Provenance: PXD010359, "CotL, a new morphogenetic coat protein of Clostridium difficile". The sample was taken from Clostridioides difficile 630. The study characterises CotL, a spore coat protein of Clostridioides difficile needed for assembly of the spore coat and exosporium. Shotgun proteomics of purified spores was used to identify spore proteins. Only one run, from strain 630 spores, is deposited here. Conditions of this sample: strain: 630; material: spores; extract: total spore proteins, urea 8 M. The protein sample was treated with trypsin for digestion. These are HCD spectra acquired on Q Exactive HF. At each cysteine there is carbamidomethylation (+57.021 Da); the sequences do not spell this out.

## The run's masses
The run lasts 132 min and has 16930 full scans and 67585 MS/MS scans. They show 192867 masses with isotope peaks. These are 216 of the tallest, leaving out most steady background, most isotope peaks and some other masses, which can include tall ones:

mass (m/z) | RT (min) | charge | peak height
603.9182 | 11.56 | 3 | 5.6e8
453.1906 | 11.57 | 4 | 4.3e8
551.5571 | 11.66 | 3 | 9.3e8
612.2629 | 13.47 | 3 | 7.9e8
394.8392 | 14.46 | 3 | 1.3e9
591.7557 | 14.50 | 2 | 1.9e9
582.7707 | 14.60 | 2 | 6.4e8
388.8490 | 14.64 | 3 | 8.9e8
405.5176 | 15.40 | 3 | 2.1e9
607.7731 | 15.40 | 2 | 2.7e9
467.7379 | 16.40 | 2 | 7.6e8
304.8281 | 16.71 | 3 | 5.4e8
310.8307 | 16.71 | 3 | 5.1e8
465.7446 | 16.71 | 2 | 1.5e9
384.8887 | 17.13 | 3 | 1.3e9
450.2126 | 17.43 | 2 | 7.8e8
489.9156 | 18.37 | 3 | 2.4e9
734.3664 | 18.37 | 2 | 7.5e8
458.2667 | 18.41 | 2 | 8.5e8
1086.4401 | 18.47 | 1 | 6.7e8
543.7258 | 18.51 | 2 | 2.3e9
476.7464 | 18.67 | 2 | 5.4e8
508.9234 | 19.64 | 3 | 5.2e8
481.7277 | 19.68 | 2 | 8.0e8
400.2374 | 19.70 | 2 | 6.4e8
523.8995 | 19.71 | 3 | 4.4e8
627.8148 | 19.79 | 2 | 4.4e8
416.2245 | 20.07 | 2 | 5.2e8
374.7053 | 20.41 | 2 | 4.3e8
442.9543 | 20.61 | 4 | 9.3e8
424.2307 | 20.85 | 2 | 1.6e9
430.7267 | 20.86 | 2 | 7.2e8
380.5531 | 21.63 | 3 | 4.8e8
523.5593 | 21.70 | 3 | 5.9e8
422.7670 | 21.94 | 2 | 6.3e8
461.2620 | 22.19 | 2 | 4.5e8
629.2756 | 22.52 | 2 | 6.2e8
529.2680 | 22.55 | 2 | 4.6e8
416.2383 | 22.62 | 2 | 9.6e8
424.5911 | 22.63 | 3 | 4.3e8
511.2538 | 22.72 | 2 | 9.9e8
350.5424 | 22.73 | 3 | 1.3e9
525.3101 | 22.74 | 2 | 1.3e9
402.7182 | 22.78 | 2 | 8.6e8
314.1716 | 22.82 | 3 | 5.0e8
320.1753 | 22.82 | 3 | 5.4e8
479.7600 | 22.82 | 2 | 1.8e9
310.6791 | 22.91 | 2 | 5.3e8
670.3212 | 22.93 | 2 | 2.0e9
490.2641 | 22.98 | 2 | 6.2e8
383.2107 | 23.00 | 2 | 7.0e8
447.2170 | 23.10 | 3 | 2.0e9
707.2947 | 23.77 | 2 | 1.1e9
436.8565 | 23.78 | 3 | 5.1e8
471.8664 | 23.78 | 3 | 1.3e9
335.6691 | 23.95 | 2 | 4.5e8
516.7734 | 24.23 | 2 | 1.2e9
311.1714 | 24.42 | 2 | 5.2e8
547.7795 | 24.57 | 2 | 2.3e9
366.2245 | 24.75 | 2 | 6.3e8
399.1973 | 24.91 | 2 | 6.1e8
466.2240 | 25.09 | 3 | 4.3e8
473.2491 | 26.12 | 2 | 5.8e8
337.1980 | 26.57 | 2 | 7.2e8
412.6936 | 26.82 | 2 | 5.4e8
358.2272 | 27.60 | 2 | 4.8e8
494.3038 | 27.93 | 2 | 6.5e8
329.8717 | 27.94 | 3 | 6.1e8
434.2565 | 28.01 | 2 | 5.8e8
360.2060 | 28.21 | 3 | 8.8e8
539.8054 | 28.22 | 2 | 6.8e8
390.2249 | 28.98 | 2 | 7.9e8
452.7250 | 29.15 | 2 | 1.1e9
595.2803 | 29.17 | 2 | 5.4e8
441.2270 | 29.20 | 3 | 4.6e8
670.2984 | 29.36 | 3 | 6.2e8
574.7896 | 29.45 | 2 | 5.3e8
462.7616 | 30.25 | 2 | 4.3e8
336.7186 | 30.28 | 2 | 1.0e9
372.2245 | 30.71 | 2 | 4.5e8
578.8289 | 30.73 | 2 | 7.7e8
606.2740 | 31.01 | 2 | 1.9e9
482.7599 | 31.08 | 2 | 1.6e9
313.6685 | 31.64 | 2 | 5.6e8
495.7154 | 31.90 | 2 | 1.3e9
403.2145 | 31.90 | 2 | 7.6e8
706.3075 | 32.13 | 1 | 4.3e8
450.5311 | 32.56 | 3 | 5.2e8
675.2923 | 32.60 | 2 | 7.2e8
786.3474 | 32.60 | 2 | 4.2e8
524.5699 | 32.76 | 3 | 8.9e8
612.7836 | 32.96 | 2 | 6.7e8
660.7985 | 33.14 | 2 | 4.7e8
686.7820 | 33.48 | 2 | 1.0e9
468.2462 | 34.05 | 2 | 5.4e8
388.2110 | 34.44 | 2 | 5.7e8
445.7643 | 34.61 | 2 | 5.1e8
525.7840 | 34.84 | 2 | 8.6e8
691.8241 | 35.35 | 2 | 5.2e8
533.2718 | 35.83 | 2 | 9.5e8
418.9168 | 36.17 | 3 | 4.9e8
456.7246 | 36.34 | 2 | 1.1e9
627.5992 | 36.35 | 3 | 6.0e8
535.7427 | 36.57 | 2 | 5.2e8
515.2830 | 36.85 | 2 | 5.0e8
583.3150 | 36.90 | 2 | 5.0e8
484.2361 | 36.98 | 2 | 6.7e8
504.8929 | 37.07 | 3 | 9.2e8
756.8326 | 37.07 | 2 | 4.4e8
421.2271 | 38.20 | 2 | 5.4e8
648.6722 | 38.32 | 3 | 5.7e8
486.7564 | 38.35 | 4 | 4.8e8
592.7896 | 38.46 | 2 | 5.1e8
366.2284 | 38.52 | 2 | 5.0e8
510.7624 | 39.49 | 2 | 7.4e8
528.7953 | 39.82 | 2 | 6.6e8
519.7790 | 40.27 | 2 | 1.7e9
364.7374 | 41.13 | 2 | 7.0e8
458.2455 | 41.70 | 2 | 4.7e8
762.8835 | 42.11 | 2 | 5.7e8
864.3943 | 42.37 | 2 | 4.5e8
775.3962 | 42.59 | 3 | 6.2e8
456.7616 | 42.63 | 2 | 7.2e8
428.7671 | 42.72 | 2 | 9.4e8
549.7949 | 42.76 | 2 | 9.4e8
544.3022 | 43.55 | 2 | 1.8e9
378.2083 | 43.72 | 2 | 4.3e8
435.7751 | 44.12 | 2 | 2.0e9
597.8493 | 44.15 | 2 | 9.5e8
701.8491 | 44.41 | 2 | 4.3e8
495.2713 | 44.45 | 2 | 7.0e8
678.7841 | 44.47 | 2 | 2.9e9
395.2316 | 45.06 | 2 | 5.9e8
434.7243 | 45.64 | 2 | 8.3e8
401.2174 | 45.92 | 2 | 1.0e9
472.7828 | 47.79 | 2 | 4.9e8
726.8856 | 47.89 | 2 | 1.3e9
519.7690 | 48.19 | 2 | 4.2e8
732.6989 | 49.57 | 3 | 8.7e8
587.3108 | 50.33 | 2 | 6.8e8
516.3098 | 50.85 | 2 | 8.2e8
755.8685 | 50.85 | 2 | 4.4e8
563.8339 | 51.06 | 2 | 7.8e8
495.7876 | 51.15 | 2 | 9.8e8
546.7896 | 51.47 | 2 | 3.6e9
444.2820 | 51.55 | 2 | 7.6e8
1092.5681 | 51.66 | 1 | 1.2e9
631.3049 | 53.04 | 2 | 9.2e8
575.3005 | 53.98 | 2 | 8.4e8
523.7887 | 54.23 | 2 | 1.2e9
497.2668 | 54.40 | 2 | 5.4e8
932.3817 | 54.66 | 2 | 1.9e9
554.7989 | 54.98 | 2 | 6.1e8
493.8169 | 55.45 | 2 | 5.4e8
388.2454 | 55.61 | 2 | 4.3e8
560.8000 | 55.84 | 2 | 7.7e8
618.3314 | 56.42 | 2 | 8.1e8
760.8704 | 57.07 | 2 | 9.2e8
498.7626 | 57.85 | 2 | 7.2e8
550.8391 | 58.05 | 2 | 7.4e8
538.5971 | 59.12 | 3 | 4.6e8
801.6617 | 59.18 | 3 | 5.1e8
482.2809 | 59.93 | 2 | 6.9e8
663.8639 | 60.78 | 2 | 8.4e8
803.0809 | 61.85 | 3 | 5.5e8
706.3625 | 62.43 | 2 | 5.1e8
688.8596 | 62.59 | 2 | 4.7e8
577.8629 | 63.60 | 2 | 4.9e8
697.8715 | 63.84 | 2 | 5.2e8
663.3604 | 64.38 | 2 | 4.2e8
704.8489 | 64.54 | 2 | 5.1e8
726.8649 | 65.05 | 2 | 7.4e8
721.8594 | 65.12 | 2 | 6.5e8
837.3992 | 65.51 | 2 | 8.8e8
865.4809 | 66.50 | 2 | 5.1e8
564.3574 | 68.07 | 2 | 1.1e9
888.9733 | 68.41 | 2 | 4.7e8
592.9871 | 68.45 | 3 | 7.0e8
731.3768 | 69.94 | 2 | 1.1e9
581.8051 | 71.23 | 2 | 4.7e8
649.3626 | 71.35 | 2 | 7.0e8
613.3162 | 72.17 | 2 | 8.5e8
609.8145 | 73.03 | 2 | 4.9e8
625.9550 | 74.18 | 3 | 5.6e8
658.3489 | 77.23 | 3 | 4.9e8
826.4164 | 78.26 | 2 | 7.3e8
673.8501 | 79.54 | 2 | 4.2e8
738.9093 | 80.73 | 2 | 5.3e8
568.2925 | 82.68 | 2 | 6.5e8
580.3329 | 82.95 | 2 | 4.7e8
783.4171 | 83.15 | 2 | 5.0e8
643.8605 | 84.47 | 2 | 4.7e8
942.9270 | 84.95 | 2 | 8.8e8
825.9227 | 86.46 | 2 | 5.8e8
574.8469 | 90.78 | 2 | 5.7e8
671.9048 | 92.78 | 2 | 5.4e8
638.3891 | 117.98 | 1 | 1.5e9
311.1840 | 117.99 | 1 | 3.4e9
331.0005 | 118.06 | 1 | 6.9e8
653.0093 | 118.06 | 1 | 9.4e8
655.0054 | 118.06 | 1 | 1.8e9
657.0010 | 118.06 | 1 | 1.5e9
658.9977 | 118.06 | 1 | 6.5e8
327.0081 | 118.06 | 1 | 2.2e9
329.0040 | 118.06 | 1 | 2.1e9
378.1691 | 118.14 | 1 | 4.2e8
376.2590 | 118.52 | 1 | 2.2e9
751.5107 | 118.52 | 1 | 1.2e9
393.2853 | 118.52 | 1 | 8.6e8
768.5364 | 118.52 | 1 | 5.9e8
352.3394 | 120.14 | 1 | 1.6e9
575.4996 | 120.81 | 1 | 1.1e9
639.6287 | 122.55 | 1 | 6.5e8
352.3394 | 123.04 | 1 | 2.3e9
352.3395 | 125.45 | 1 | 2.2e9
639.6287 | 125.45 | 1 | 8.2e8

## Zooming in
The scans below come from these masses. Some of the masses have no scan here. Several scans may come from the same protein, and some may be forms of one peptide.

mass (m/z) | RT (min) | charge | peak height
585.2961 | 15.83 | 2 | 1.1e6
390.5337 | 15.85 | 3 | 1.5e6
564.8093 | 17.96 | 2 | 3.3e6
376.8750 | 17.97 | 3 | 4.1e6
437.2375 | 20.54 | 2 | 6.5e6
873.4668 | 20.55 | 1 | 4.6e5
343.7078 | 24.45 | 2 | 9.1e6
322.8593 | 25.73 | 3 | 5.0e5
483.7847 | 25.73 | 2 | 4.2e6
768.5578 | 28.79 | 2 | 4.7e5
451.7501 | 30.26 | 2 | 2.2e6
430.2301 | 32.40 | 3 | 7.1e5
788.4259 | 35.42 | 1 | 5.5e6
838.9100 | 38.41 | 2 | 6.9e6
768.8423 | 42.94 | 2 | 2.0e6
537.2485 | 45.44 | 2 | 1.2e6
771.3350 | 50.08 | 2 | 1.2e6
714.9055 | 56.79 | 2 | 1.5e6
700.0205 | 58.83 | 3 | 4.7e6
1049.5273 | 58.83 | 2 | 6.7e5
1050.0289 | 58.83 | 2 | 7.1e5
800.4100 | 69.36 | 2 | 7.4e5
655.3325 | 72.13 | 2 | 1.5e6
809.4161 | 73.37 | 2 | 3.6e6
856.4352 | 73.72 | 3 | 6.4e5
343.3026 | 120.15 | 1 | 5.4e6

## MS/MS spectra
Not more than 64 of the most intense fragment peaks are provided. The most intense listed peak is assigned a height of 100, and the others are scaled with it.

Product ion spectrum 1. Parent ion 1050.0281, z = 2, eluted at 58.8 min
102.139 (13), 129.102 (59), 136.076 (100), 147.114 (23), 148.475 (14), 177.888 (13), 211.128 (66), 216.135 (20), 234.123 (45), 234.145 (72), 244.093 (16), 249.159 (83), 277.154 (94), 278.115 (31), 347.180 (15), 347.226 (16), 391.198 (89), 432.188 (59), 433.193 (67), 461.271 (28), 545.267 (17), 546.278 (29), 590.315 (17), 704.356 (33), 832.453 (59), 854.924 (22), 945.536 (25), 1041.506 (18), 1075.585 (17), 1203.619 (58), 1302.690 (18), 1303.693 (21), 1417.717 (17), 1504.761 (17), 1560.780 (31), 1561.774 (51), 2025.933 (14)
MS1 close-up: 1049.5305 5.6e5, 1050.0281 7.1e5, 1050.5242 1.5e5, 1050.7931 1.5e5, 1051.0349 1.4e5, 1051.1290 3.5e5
Sequence: IYNFGSN(deam)VEELKNENISK (0.80) / IYNFGSNVEELKNENISK with an M+1 precursor (0.10)
From: Glycosyl transferase, group 1 (CD630_27700, Q183K4)
What each peak is (first sequence): 129.102 (y1-18) | 136.076 (imm. Y) | 147.114 (y1) | 216.135 (y2-18) | 234.145 (y2) | 244.093 (internal NE) | 249.159 (a2) | 277.154 (b2) | 278.115 (internal YN) | 347.226 (y3) | 391.198 (b3) | 461.271 (y4) | 590.315 (y5) | 704.356 (y6) | 832.453 (y7) | 854.924 (y15(2+)) | 945.536 (y8) | 1041.506 (p-17(2+)) | 1203.619 (y10) | 1302.690 (y11) | 1303.693 (y11 iso1) | 1417.717 (y12) | 1504.761 (y13) | 1561.774 (y14)

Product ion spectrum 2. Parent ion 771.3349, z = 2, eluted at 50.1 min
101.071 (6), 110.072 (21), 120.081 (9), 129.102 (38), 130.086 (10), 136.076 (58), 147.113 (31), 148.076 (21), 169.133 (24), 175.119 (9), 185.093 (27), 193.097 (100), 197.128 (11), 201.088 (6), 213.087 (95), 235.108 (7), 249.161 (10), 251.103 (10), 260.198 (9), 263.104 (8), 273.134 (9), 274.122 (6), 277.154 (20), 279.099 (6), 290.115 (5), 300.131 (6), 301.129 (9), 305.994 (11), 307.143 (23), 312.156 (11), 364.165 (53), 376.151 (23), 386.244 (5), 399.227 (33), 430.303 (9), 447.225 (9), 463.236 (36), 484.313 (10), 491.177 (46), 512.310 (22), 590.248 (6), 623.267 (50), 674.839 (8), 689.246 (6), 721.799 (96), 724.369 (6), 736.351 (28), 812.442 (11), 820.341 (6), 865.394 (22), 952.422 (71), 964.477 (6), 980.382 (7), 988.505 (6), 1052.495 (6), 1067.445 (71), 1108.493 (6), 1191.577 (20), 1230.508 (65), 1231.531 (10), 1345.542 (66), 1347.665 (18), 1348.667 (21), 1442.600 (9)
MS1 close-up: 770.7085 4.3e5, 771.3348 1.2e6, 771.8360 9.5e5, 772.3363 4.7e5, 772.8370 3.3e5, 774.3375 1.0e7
Sequence: VPDYDSELCVGCK (0.99)
From: Nitrite and sulfite reductase subunit (CD630_17960, Q187A4)
What each peak is: 129.102 (y1-18) | 130.086 (y1-17) | 136.076 (imm. Y) | 147.113 (y1) | 169.133 (a2) | 185.093 (internal PD-28) | 197.128 (b2) | 213.087 (internal PD) | 251.103 (internal DY-28) | 274.122 (internal LC) | 279.099 (internal DY) | 290.115 (y2-17) | 307.143 (y2) | 312.156 (b3) | 364.165 (y3) | 376.151 (internal PDY) | 463.236 (y4) | 491.177 (internal PDYD) | 590.248 (b5) | 623.267 (y5) | 721.799 (y12(2+)) | 736.351 (y6) | 865.394 (y7) | 952.422 (y8) | 1067.445 (y9) | 1230.508 (y10) | 1345.542 (y11) | 1442.600 (y12)

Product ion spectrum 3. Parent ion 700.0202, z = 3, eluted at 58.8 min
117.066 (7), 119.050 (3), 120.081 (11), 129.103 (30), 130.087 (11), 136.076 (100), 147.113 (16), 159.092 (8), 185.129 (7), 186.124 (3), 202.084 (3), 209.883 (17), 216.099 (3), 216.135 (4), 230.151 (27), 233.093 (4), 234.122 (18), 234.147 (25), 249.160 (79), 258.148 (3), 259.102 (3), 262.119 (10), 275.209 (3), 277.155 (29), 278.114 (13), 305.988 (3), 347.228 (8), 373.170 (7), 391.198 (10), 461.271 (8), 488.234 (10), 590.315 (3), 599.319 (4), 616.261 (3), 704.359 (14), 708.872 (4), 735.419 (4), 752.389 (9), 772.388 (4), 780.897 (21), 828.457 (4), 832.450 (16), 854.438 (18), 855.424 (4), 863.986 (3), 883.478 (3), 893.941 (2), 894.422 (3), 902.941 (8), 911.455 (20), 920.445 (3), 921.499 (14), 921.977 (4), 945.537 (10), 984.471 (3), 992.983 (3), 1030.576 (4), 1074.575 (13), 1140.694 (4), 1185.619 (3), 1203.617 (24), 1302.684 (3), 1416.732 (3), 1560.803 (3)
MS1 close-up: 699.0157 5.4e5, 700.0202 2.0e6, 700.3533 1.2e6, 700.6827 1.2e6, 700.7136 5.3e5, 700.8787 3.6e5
Sequence: IYNFGSNVEELKNENISK (0.99)
From: Glycosyl transferase, group 1 (CD630_27700, Q183K4)
What each peak is: 120.081 (imm. F) | 129.103 (y1-18) | 130.087 (y1-17) | 136.076 (imm. Y) | 147.113 (y1) | 202.084 (internal SN) | 216.135 (y2-18) | 234.122 (internal NF-28) | 234.147 (y2) | 249.160 (a2) | 259.102 (internal GSN) | 262.119 (internal NF) | 277.155 (b2) | 278.114 (internal YN) | 347.228 (y3) | 391.198 (b3) | 461.271 (y4) | 590.315 (y5) | 704.359 (y6) | 708.872 (y12(2+)) | 752.389 (y13(2+)) | 772.388 (y14-17(2+)) | 780.897 (y14(2+)) | 832.450 (y7) | 854.438 (y15(2+)) | 902.941 (y16-17(2+)) | 911.455 (y16(2+)) | 945.537 (y8) | 984.471 (y17-17(2+)) | 992.983 (y17(2+)) | 1074.575 (y9) | 1185.619 (y10-18) | 1203.617 (y10) | 1302.684 (y11) | 1416.732 (y12) | 1560.803 (y14)

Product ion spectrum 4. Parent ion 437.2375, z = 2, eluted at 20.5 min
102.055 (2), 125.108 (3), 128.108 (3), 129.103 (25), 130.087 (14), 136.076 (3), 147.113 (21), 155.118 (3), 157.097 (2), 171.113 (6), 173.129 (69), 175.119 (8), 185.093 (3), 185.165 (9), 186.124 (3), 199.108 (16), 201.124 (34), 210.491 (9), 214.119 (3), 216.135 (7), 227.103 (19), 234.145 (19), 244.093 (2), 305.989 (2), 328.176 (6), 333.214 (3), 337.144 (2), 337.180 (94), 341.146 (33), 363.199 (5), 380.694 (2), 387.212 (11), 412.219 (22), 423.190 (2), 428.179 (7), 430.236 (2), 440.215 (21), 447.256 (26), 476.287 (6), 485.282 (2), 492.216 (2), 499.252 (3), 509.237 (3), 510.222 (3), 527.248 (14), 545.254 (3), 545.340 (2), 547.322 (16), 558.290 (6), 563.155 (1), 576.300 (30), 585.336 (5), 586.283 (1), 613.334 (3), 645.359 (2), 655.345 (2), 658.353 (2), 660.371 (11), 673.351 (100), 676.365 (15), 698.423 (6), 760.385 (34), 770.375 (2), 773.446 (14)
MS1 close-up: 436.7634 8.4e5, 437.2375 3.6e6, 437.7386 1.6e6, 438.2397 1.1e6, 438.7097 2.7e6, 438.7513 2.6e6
Sequence: ISPENVSK (0.99)
From: Glycosyl transferase, group 1 (CD630_27700, Q183K4)
What each peak is: 102.055 (imm. E) | 129.103 (y1-18) | 130.087 (y1-17) | 147.113 (y1) | 157.097 (internal SP-28) | 173.129 (a2) | 185.093 (internal SP) | 186.124 (internal NV-28) | 199.108 (internal PE-28) | 201.124 (b2) | 214.119 (internal NV) | 216.135 (y2-18) | 227.103 (internal PE) | 234.145 (y2) | 244.093 (internal EN) | 328.176 (y6-18(2+)) | 333.214 (y3) | 337.180 (y6(2+)) | 341.146 (internal PEN) | 380.694 (y7(2+)) | 428.179 (internal SPEN) | 440.215 (internal PENV) | 447.256 (y4) | 527.248 (internal PENVS) | 558.290 (y5-18) | 576.300 (y5) | 655.345 (y6-18) | 673.351 (y6) | 760.385 (y7)

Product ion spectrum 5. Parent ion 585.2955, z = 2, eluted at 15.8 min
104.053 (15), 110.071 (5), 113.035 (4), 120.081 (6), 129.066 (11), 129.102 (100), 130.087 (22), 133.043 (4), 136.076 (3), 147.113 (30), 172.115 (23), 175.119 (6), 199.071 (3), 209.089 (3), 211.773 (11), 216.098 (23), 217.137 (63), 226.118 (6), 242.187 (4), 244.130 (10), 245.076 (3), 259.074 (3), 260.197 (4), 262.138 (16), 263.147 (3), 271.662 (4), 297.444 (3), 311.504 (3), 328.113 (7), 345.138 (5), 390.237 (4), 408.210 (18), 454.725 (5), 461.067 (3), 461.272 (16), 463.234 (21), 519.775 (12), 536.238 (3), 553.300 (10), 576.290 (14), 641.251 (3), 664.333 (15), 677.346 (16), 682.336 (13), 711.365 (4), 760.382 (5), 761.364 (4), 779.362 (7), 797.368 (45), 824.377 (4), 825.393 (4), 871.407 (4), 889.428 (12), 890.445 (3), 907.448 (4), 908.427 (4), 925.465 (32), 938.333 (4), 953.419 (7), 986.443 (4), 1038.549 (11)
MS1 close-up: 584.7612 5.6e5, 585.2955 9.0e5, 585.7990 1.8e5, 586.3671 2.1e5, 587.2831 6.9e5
Sequence: MLKDEYKDK (0.99)
From: Glycosyl transferase, group 1 (CD630_27700, Q183K4)
What each peak is: 104.053 (imm. M) | 129.102 (y1-18) | 130.087 (y1-17) | 136.076 (imm. Y) | 147.113 (y1) | 217.137 (a2) | 242.187 (internal LK) | 244.130 (y2-18) | 245.076 (internal DE) | 262.138 (y2) | 390.237 (y3) | 454.725 (b7(2+)) | 463.234 (y7(2+)) | 519.775 (y8(2+)) | 536.238 (internal KDEY) | 553.300 (y4) | 576.290 (p-18(2+)) | 664.333 (y5-18) | 682.336 (y5) | 779.362 (y6-18) | 797.368 (y6) | 890.445 (b7-18) | 907.448 (y7-18) | 908.427 (y7-17) | 925.465 (y7) | 1038.549 (y8)
Likely interfering peptide: TNEM(ox)TDSNIK, 2+, precursor 584.76. Ions: 216.098 (b2) | 260.197 (y2) | 345.138 (b3) | 461.272 (y4) | 677.346 (y6) | 824.377 (y7) | 953.419 (y8)

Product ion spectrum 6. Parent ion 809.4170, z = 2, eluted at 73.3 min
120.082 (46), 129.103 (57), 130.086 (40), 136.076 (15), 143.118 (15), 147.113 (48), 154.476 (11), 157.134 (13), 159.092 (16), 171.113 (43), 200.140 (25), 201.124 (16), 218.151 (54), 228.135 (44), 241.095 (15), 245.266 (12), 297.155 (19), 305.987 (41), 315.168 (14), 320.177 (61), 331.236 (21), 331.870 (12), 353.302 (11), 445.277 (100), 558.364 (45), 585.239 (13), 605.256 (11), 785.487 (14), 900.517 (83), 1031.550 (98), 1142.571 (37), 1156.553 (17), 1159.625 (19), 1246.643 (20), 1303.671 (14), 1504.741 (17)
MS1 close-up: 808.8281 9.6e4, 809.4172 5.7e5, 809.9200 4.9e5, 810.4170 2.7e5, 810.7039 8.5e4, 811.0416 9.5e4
Sequence: IGGSGSQMDNLINLAK (0.99)
From: Glycosyl transferase, group 1 (CD630_27700, Q183K4)
What each peak is: 129.103 (y1-18) | 130.086 (y1-17) | 143.118 (a2) | 147.113 (y1) | 171.113 (b2) | 200.140 (a3) | 201.124 (y2-17) | 218.151 (y2) | 228.135 (b3) | 297.155 (b4-18) | 315.168 (b4) | 331.236 (y3) | 445.277 (y4) | 558.364 (y5) | 785.487 (y7) | 900.517 (y8) | 1031.550 (y9) | 1142.571 (y10-17) | 1159.625 (y10) | 1246.643 (y11) | 1303.671 (y12) | 1504.741 (y15)

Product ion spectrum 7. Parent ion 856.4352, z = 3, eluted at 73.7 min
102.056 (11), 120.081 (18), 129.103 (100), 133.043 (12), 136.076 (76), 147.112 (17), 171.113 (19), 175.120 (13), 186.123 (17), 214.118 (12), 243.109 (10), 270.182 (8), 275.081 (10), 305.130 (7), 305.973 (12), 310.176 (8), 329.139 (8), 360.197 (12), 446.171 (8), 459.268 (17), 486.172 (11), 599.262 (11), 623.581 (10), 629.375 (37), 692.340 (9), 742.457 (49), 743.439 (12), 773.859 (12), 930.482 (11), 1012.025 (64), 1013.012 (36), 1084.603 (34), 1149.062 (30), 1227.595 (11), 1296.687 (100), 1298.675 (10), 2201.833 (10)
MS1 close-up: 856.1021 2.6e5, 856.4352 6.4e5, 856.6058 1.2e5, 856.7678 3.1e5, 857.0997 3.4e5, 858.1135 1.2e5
Sequence: IGVGGCPNNCIKPDLNDLGIVGQR with an M+1 precursor (0.90)
From: Nitrite and sulfite reductase subunit (CD630_17960, Q187A4)
What each peak is: 133.043 (imm. C(cam)) | 171.113 (b2) | 175.120 (y1) | 214.118 (internal GVG) | 270.182 (b3) | 275.081 (internal NC) | 360.197 (y3) | 459.268 (y4) | 599.262 (internal PNNCI) | 629.375 (y6) | 742.457 (y7) | 1012.025 (y18(2+)) | 1084.603 (y10) | 1149.062 (y21(2+)) | 1296.687 (y12)

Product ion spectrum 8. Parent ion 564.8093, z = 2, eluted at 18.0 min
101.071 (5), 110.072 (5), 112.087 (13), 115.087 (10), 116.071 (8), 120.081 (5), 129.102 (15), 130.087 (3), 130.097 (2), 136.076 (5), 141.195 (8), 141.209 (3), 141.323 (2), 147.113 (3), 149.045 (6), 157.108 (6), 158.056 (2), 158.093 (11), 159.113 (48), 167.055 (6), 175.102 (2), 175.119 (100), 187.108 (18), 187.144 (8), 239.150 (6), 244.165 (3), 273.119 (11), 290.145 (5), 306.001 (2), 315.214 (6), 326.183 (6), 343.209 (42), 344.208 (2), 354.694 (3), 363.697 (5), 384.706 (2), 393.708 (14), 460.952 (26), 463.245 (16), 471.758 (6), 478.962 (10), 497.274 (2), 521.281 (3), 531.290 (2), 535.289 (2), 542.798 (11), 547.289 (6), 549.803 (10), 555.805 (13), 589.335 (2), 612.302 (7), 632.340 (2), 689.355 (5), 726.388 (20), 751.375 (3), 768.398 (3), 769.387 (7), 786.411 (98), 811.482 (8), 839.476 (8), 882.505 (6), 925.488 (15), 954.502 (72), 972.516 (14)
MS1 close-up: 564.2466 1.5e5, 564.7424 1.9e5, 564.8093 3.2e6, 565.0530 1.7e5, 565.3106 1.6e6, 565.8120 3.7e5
Sequence: SVRPGTQIDR (0.99)
From: Nitrite and sulfite reductase subunit (CD630_17960, Q187A4)
What each peak is: 101.071 (imm. Q) | 112.087 (imm. R-17) | 157.108 (y1-18) | 158.093 (y1-17) | 159.113 (a2) | 175.119 (y1) | 187.108 (b2) | 273.119 (y2-17) | 290.145 (y2) | 315.214 (a3) | 326.183 (b3-17) | 343.209 (b3) | 354.694 (b7-18(2+)) | 363.697 (b7(2+)) | 384.706 (y7-18(2+)) | 393.708 (y7(2+)) | 463.245 (y8-17(2+)) | 471.758 (y8(2+)) | 497.274 (internal PGTQI) | 531.290 (y4) | 555.805 (p-18(2+)) | 612.302 (internal PGTQID) | 632.340 (y5) | 689.355 (y6) | 726.388 (b7) | 768.398 (y7-18) | 769.387 (y7-17) | 786.411 (y7) | 811.482 (a8) | 839.476 (b8) | 925.488 (y8-17) | 954.502 (b9)

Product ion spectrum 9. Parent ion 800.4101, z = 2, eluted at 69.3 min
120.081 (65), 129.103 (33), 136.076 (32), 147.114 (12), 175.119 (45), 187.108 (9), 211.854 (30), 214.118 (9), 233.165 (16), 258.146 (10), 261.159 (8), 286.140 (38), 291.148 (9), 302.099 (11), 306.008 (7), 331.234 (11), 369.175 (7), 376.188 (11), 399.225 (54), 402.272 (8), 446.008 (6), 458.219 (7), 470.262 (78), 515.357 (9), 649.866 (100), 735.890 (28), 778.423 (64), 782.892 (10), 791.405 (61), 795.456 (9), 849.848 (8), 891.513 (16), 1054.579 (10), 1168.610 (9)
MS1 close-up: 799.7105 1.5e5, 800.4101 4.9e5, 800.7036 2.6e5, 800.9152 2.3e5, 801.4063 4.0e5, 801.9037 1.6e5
Sequence: unidentified

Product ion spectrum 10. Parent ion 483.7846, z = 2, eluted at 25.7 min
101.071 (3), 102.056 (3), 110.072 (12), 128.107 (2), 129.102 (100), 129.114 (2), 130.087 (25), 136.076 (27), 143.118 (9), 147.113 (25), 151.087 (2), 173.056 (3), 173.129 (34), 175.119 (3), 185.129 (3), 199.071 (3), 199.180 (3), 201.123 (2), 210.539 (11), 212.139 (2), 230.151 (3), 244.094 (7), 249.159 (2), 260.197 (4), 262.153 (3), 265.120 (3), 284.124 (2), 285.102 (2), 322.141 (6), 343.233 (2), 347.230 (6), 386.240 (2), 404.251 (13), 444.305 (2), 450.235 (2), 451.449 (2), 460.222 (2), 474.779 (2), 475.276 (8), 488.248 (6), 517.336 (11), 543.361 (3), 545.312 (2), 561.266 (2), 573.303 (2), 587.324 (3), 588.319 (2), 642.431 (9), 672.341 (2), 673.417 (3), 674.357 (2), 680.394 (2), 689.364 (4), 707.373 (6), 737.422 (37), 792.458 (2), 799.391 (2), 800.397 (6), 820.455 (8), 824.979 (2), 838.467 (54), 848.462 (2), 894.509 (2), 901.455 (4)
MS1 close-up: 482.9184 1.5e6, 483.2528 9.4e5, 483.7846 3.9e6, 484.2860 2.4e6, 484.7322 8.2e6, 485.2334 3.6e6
Sequence: KTGYLGSIK (0.99)
From: Glycosyl transferase, group 1 (CD630_27700, Q183K4)
What each peak is: 129.102 (y1-18) | 130.087 (y1-17) | 136.076 (imm. Y) | 147.113 (y1) | 173.129 (internal SI-28) | 201.123 (internal SI) | 212.139 (b2-18) | 230.151 (b2) | 260.197 (y2) | 322.141 (internal TGY) | 347.230 (y3) | 386.240 (y4-18) | 404.251 (y4) | 450.235 (b4) | 474.779 (p-18(2+)) | 475.276 (p-17(2+)) | 517.336 (y5) | 545.312 (b5-18) | 680.394 (y6) | 689.364 (b7-18) | 707.373 (b7) | 737.422 (y7) | 792.458 (a8) | 820.455 (b8) | 838.467 (y8)

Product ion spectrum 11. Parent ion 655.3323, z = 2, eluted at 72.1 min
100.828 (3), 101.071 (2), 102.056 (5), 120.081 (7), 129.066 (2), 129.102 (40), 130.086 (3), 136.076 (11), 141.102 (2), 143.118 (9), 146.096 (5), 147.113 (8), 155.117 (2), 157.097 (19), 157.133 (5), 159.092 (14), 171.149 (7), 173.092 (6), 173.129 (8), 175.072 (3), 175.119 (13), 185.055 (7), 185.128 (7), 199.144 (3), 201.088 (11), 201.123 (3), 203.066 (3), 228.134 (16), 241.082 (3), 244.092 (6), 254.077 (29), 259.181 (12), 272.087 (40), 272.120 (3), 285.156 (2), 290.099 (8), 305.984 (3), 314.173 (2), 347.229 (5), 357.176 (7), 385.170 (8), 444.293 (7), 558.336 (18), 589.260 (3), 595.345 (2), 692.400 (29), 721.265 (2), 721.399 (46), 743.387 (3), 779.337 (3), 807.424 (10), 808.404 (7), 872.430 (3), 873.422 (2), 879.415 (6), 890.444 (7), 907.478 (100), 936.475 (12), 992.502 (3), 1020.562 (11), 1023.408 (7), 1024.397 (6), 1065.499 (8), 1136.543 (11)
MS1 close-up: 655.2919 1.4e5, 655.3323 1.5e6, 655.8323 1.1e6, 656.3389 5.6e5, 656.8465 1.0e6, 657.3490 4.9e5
Sequence: DSSIWYNAVVR (0.99)
From: Acyltransferase (CD630_27480, Q183I2)
What each peak is: 136.076 (imm. Y) | 159.092 (imm. W) | 171.149 (internal VV-28) | 173.129 (internal SI-28) | 175.072 (a2) | 175.119 (y1) | 185.055 (b2-18) | 199.144 (internal VV) | 201.123 (internal SI) | 203.066 (b2) | 272.087 (b3-18) | 285.156 (internal NAV) | 290.099 (b3) | 385.170 (b4-18) | 444.293 (y4) | 558.336 (y5) | 589.260 (b5) | 721.399 (y6) | 890.444 (y7-17) | 907.478 (y7) | 1020.562 (y8)

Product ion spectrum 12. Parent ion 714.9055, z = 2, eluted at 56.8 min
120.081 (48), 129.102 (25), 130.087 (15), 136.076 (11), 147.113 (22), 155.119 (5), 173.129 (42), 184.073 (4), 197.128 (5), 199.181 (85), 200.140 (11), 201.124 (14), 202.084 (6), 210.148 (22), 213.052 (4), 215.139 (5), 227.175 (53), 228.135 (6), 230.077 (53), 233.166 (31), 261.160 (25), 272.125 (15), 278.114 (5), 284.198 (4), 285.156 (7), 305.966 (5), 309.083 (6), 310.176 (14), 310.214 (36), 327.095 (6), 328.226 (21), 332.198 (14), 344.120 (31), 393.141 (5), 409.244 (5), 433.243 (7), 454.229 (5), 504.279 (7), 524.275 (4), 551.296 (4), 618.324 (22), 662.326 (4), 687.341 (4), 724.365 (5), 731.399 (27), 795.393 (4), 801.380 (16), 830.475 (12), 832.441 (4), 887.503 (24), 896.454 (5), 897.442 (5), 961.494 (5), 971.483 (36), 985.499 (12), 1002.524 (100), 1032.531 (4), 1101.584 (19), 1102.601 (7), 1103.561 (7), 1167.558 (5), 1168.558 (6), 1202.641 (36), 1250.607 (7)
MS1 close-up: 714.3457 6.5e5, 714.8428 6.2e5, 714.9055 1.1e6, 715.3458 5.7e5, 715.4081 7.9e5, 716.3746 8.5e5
Sequence: IITVN(deam)GVINASQAK (0.99)
From: Nitrite and sulfite reductase subunit (CD630_17960, Q187A4)
What each peak is: 129.102 (y1-18) | 130.087 (y1-17) | 147.113 (y1) | 197.128 (internal IT-18) | 199.181 (a2) | 200.140 (y2-18) | 201.124 (y2-17) | 215.139 (internal IT) | 227.175 (b2) | 228.135 (internal IN) | 272.125 (internal VN(deam)G) | 310.214 (b3-18) | 328.226 (b3) | 433.243 (y4) | 504.279 (y5) | 551.296 (y11(2+)) | 618.324 (y6) | 731.399 (y7) | 830.475 (y8) | 887.503 (y9) | 985.499 (y10-17) | 1002.524 (y10) | 1101.584 (y11) | 1202.641 (y12)

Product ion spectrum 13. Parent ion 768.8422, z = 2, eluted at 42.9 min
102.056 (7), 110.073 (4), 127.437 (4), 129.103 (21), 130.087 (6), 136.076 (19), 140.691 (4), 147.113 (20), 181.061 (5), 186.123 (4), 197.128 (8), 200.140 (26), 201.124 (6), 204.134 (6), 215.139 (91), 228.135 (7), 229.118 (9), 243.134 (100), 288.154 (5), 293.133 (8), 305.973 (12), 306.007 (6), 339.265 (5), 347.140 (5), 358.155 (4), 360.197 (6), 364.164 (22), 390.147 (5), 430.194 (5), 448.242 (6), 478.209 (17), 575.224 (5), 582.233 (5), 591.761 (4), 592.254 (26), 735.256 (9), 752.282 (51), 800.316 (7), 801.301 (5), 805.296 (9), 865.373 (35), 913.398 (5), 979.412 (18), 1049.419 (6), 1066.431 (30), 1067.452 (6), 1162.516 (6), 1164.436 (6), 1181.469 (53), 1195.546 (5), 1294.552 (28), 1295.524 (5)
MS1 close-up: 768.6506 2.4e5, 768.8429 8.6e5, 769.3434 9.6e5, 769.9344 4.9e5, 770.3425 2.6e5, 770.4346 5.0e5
Sequence: LEIDSNLCNNCGK (0.99)
From: Nitrite and sulfite reductase subunit (CD630_17960, Q187A4)
What each peak is: 102.056 (imm. E) | 129.103 (y1-18) | 130.087 (y1-17) | 147.113 (y1) | 186.123 (y2-18) | 200.140 (internal NL-28) | 201.124 (internal ID-28) | 204.134 (y2) | 215.139 (a2) | 228.135 (internal NL) | 229.118 (internal ID) | 243.134 (b2) | 347.140 (y3-17) | 364.164 (y3) | 430.194 (internal IDSN) | 478.209 (y4) | 575.224 (y5-17) | 582.233 (y10-18(2+)) | 592.254 (y5) | 735.256 (y6-17) | 752.282 (y6) | 865.373 (y7) | 979.412 (y8) | 1049.419 (y9-17) | 1066.431 (y9) | 1164.436 (y10-17) | 1181.469 (y10) | 1294.552 (y11)

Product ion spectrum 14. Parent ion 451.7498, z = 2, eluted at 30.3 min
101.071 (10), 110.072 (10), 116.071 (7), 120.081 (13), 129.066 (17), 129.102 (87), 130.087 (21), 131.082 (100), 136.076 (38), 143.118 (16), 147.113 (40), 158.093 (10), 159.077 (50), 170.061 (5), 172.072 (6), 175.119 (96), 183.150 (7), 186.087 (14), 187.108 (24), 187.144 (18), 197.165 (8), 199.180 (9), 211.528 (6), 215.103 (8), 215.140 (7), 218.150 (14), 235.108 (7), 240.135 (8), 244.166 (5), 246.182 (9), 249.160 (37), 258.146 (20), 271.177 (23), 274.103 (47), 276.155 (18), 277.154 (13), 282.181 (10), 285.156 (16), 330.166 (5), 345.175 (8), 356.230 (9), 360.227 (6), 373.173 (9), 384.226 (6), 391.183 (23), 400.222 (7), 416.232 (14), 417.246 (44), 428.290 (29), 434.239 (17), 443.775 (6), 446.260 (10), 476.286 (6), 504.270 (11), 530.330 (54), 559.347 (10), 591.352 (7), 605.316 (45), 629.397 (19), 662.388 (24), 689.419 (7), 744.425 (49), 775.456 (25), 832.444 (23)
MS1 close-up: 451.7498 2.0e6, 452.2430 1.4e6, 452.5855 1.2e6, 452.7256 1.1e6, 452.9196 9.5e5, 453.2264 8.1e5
Sequence: SADVIGNVK (0.99)
From: Acyltransferase (CD630_27480, Q183I2)
What each peak is: 129.102 (y1-18) | 130.087 (y1-17) | 131.082 (a2) | 147.113 (y1) | 159.077 (b2) | 246.182 (y2) | 274.103 (b3) | 285.156 (internal IGN) | 345.175 (a4) | 360.227 (y3) | 373.173 (b4) | 384.226 (internal VIGN) | 400.222 (y4-17) | 417.246 (y4) | 530.330 (y5) | 629.397 (y6) | 744.425 (y7)
Likely interfering peptide: AGGLTIDEK, 2+, precursor 452.24. Ions: 129.066 (b2) | 186.087 (b3) | 276.155 (y2) | 391.183 (y3) | 504.270 (y4) | 605.316 (y5) | 832.444 (y8)

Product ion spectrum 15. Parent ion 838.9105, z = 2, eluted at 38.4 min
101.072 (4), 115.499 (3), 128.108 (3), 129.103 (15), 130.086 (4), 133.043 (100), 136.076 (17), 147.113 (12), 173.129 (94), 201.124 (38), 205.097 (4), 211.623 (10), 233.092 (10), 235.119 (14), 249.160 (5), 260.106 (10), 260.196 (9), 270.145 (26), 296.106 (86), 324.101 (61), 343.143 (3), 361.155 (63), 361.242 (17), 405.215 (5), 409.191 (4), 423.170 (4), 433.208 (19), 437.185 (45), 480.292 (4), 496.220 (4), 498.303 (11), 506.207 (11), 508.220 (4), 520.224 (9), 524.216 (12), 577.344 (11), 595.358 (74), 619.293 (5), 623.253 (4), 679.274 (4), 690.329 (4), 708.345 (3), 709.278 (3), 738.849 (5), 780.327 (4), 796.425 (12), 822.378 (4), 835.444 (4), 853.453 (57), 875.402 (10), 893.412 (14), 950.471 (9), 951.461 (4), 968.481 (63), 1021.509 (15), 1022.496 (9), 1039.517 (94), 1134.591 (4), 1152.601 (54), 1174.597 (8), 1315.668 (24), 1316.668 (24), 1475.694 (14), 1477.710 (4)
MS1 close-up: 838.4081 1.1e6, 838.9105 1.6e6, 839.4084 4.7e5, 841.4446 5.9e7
Sequence: TVCYLADGSNPHTLK with an M+1 precursor (0.99)
From: Glycosyl transferase, group 1 (CD630_27700, Q183K4)
What each peak is: 129.103 (y1-18) | 130.086 (y1-17) | 133.043 (imm. C(cam)) | 136.076 (imm. Y) | 147.113 (y1) | 173.129 (a2) | 201.124 (b2) | 235.119 (internal PH) | 260.106 (internal VC) | 260.196 (y2) | 296.106 (internal CY-28) | 324.101 (internal CY) | 343.143 (b3-18) | 361.155 (b3) | 361.242 (y3) | 423.170 (internal VCY) | 437.185 (internal CYL) | 480.292 (y4-18) | 496.220 (a4) | 498.303 (y4) | 506.207 (b4-18) | 508.220 (internal CYLA) | 524.216 (b4) | 577.344 (y5-18) | 595.358 (y5) | 619.293 (b5-18) | 690.329 (b6-18) | 708.345 (b6) | 796.425 (y7) | 835.444 (y8-18) | 853.453 (y8) | 950.471 (y9-18) | 951.461 (y9-17) | 968.481 (y9) | 1021.509 (y10-18) | 1022.496 (y10-17) | 1039.517 (y10) | 1134.591 (y11-18) | 1152.601 (y11) | 1315.668 (y12) | 1316.668 (y12 iso1) | 1475.694 (y13)

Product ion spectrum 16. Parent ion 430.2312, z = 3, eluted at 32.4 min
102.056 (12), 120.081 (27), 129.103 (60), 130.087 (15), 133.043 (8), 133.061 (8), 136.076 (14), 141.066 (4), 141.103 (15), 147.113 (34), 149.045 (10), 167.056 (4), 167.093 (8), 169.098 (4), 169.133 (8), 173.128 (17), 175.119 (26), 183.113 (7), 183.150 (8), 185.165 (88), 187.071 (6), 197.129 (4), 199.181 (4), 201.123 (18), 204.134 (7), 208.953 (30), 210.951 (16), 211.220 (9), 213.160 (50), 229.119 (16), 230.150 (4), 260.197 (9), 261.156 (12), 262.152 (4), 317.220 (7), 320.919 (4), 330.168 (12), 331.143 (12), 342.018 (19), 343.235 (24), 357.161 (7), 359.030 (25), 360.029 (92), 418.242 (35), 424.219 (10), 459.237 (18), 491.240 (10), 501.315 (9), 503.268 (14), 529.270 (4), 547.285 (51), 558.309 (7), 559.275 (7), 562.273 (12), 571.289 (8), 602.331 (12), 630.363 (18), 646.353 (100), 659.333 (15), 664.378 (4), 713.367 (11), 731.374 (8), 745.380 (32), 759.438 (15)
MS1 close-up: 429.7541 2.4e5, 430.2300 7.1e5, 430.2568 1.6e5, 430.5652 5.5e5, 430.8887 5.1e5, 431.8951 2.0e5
Sequence: KCAVVEVCPVK (0.90)
From: Nitrite and sulfite reductase subunit (CD630_17960, Q187A4)
What each peak is: 102.056 (imm. E) | 129.103 (y1-18) | 130.087 (y1-17) | 133.043 (imm. C(cam)) | 147.113 (y1) | 343.235 (y3) | 424.219 (p-18(3+)) | 459.237 (b4) | 503.268 (y4) | 558.309 (b5) | 602.331 (y5) | 713.367 (y6-18) | 731.374 (y6)
Likely interfering peptide: VLVEGVSR, 2+, precursor 429.76. Ions: 175.119 (y1) | 213.160 (b2) | 262.152 (y2) | 418.242 (y4) | 547.285 (y5) | 646.353 (y6) | 759.438 (y7)

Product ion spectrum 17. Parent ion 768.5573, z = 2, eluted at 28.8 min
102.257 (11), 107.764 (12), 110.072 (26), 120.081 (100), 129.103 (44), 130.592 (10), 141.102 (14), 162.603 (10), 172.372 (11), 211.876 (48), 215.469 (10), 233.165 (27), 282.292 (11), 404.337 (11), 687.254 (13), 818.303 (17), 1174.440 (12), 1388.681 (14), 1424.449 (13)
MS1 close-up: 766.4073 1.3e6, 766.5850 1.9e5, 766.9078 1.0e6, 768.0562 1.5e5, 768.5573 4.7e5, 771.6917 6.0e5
Sequence: no reliable match

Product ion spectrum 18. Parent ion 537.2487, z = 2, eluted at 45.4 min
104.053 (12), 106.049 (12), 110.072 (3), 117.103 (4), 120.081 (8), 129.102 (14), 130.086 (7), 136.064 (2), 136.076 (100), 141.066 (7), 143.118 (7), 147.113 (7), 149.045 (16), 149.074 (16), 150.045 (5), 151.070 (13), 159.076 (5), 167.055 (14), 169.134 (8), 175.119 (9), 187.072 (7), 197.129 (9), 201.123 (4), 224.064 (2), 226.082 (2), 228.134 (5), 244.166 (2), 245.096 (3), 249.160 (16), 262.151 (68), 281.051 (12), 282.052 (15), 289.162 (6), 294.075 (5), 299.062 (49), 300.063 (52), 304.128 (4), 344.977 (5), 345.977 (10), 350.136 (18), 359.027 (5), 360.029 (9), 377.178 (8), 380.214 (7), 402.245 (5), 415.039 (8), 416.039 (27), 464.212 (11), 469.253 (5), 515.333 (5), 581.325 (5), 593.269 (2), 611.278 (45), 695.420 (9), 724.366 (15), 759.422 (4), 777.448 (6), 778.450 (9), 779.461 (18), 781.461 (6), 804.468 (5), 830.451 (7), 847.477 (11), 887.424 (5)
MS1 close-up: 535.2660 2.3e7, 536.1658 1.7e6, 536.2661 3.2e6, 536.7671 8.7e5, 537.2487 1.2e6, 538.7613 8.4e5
Sequence: ADYIFSN(deam)SR (0.99)
From: Glycosyl transferase, group 1 (CD630_27700, Q183K4)
What each peak is: 120.081 (imm. F) | 136.076 (imm. Y) | 159.076 (a2) | 175.119 (y1) | 187.072 (b2) | 262.151 (y2) | 350.136 (b3) | 377.178 (y3) | 464.212 (y4) | 593.269 (y5-18) | 611.278 (y5) | 724.366 (y6) | 887.424 (y7)

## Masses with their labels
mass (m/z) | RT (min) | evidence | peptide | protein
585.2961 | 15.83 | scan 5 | MLKDEYKDK | Glycosyl transferase, group 1 (Q183K4)
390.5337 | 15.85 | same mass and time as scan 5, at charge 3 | MLKDEYKDK | Glycosyl transferase, group 1 (Q183K4)
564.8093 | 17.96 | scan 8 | SVRPGTQIDR | Nitrite and sulfite reductase subunit (Q187A4)
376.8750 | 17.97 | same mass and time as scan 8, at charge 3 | SVRPGTQIDR | Nitrite and sulfite reductase subunit (Q187A4)
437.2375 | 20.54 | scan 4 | ISPENVSK | Glycosyl transferase, group 1 (Q183K4)
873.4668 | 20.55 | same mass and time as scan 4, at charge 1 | ISPENVSK | Glycosyl transferase, group 1 (Q183K4)
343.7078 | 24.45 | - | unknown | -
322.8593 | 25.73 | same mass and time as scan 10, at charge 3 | KTGYLGSIK | Glycosyl transferase, group 1 (Q183K4)
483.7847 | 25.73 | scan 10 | KTGYLGSIK | Glycosyl transferase, group 1 (Q183K4)
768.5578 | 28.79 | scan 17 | unknown | -
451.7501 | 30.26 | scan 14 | SADVIGNVK | Acyltransferase (Q183I2)
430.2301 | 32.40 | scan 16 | KCAVVEVCPVK | Nitrite and sulfite reductase subunit (Q187A4)
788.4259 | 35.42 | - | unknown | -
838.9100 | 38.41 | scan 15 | TVCYLADGSNPHTLK with an M+1 precursor | Glycosyl transferase, group 1 (Q183K4)
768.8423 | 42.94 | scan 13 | LEIDSNLCNNCGK | Nitrite and sulfite reductase subunit (Q187A4)
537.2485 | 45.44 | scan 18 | ADYIFSN(deam)SR | Glycosyl transferase, group 1 (Q183K4)
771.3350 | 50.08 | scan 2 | VPDYDSELCVGCK | Nitrite and sulfite reductase subunit (Q187A4)
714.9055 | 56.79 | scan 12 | IITVN(deam)GVINASQAK | Nitrite and sulfite reductase subunit (Q187A4)
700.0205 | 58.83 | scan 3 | IYNFGSNVEELKNENISK | Glycosyl transferase, group 1 (Q183K4)
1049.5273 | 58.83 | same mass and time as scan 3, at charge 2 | IYNFGSNVEELKNENISK | Glycosyl transferase, group 1 (Q183K4)
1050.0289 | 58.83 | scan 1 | IYNFGSN(deam)VEELKNENISK (uncertain) | Glycosyl transferase, group 1 (Q183K4)
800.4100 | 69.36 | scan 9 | unknown | -
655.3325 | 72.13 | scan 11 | DSSIWYNAVVR | Acyltransferase (Q183I2)
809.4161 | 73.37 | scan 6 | IGGSGSQMDNLINLAK | Glycosyl transferase, group 1 (Q183K4)
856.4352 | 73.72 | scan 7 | IGVGGCPNNCIKPDLNDLGIVGQR with an M+1 precursor | Nitrite and sulfite reductase subunit (Q187A4)
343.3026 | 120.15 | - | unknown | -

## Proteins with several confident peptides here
- Scans 1, 3, 4, 5, 6, 10, 15 and 18: 7 peptides of Glycosyl transferase, group 1 (CD630_27700, Q183K4). These scans cover residues 3-17, 44-70, 134-142, 202-210, 216-231 and 245-252 of its 363 residues.
- Scans 2, 7, 8, 12, 13 and 16: 6 peptides of Nitrite and sulfite reductase subunit (CD630_17960, Q187A4). These scans cover residues 30-43, 140-187, 197-209 and 237-246 of its 315 residues.
- Scans 11 and 14: 2 peptides of Acyltransferase (CD630_27480, Q183I2). These scans cover residues 21-29 and 33-43 of its 165 residues.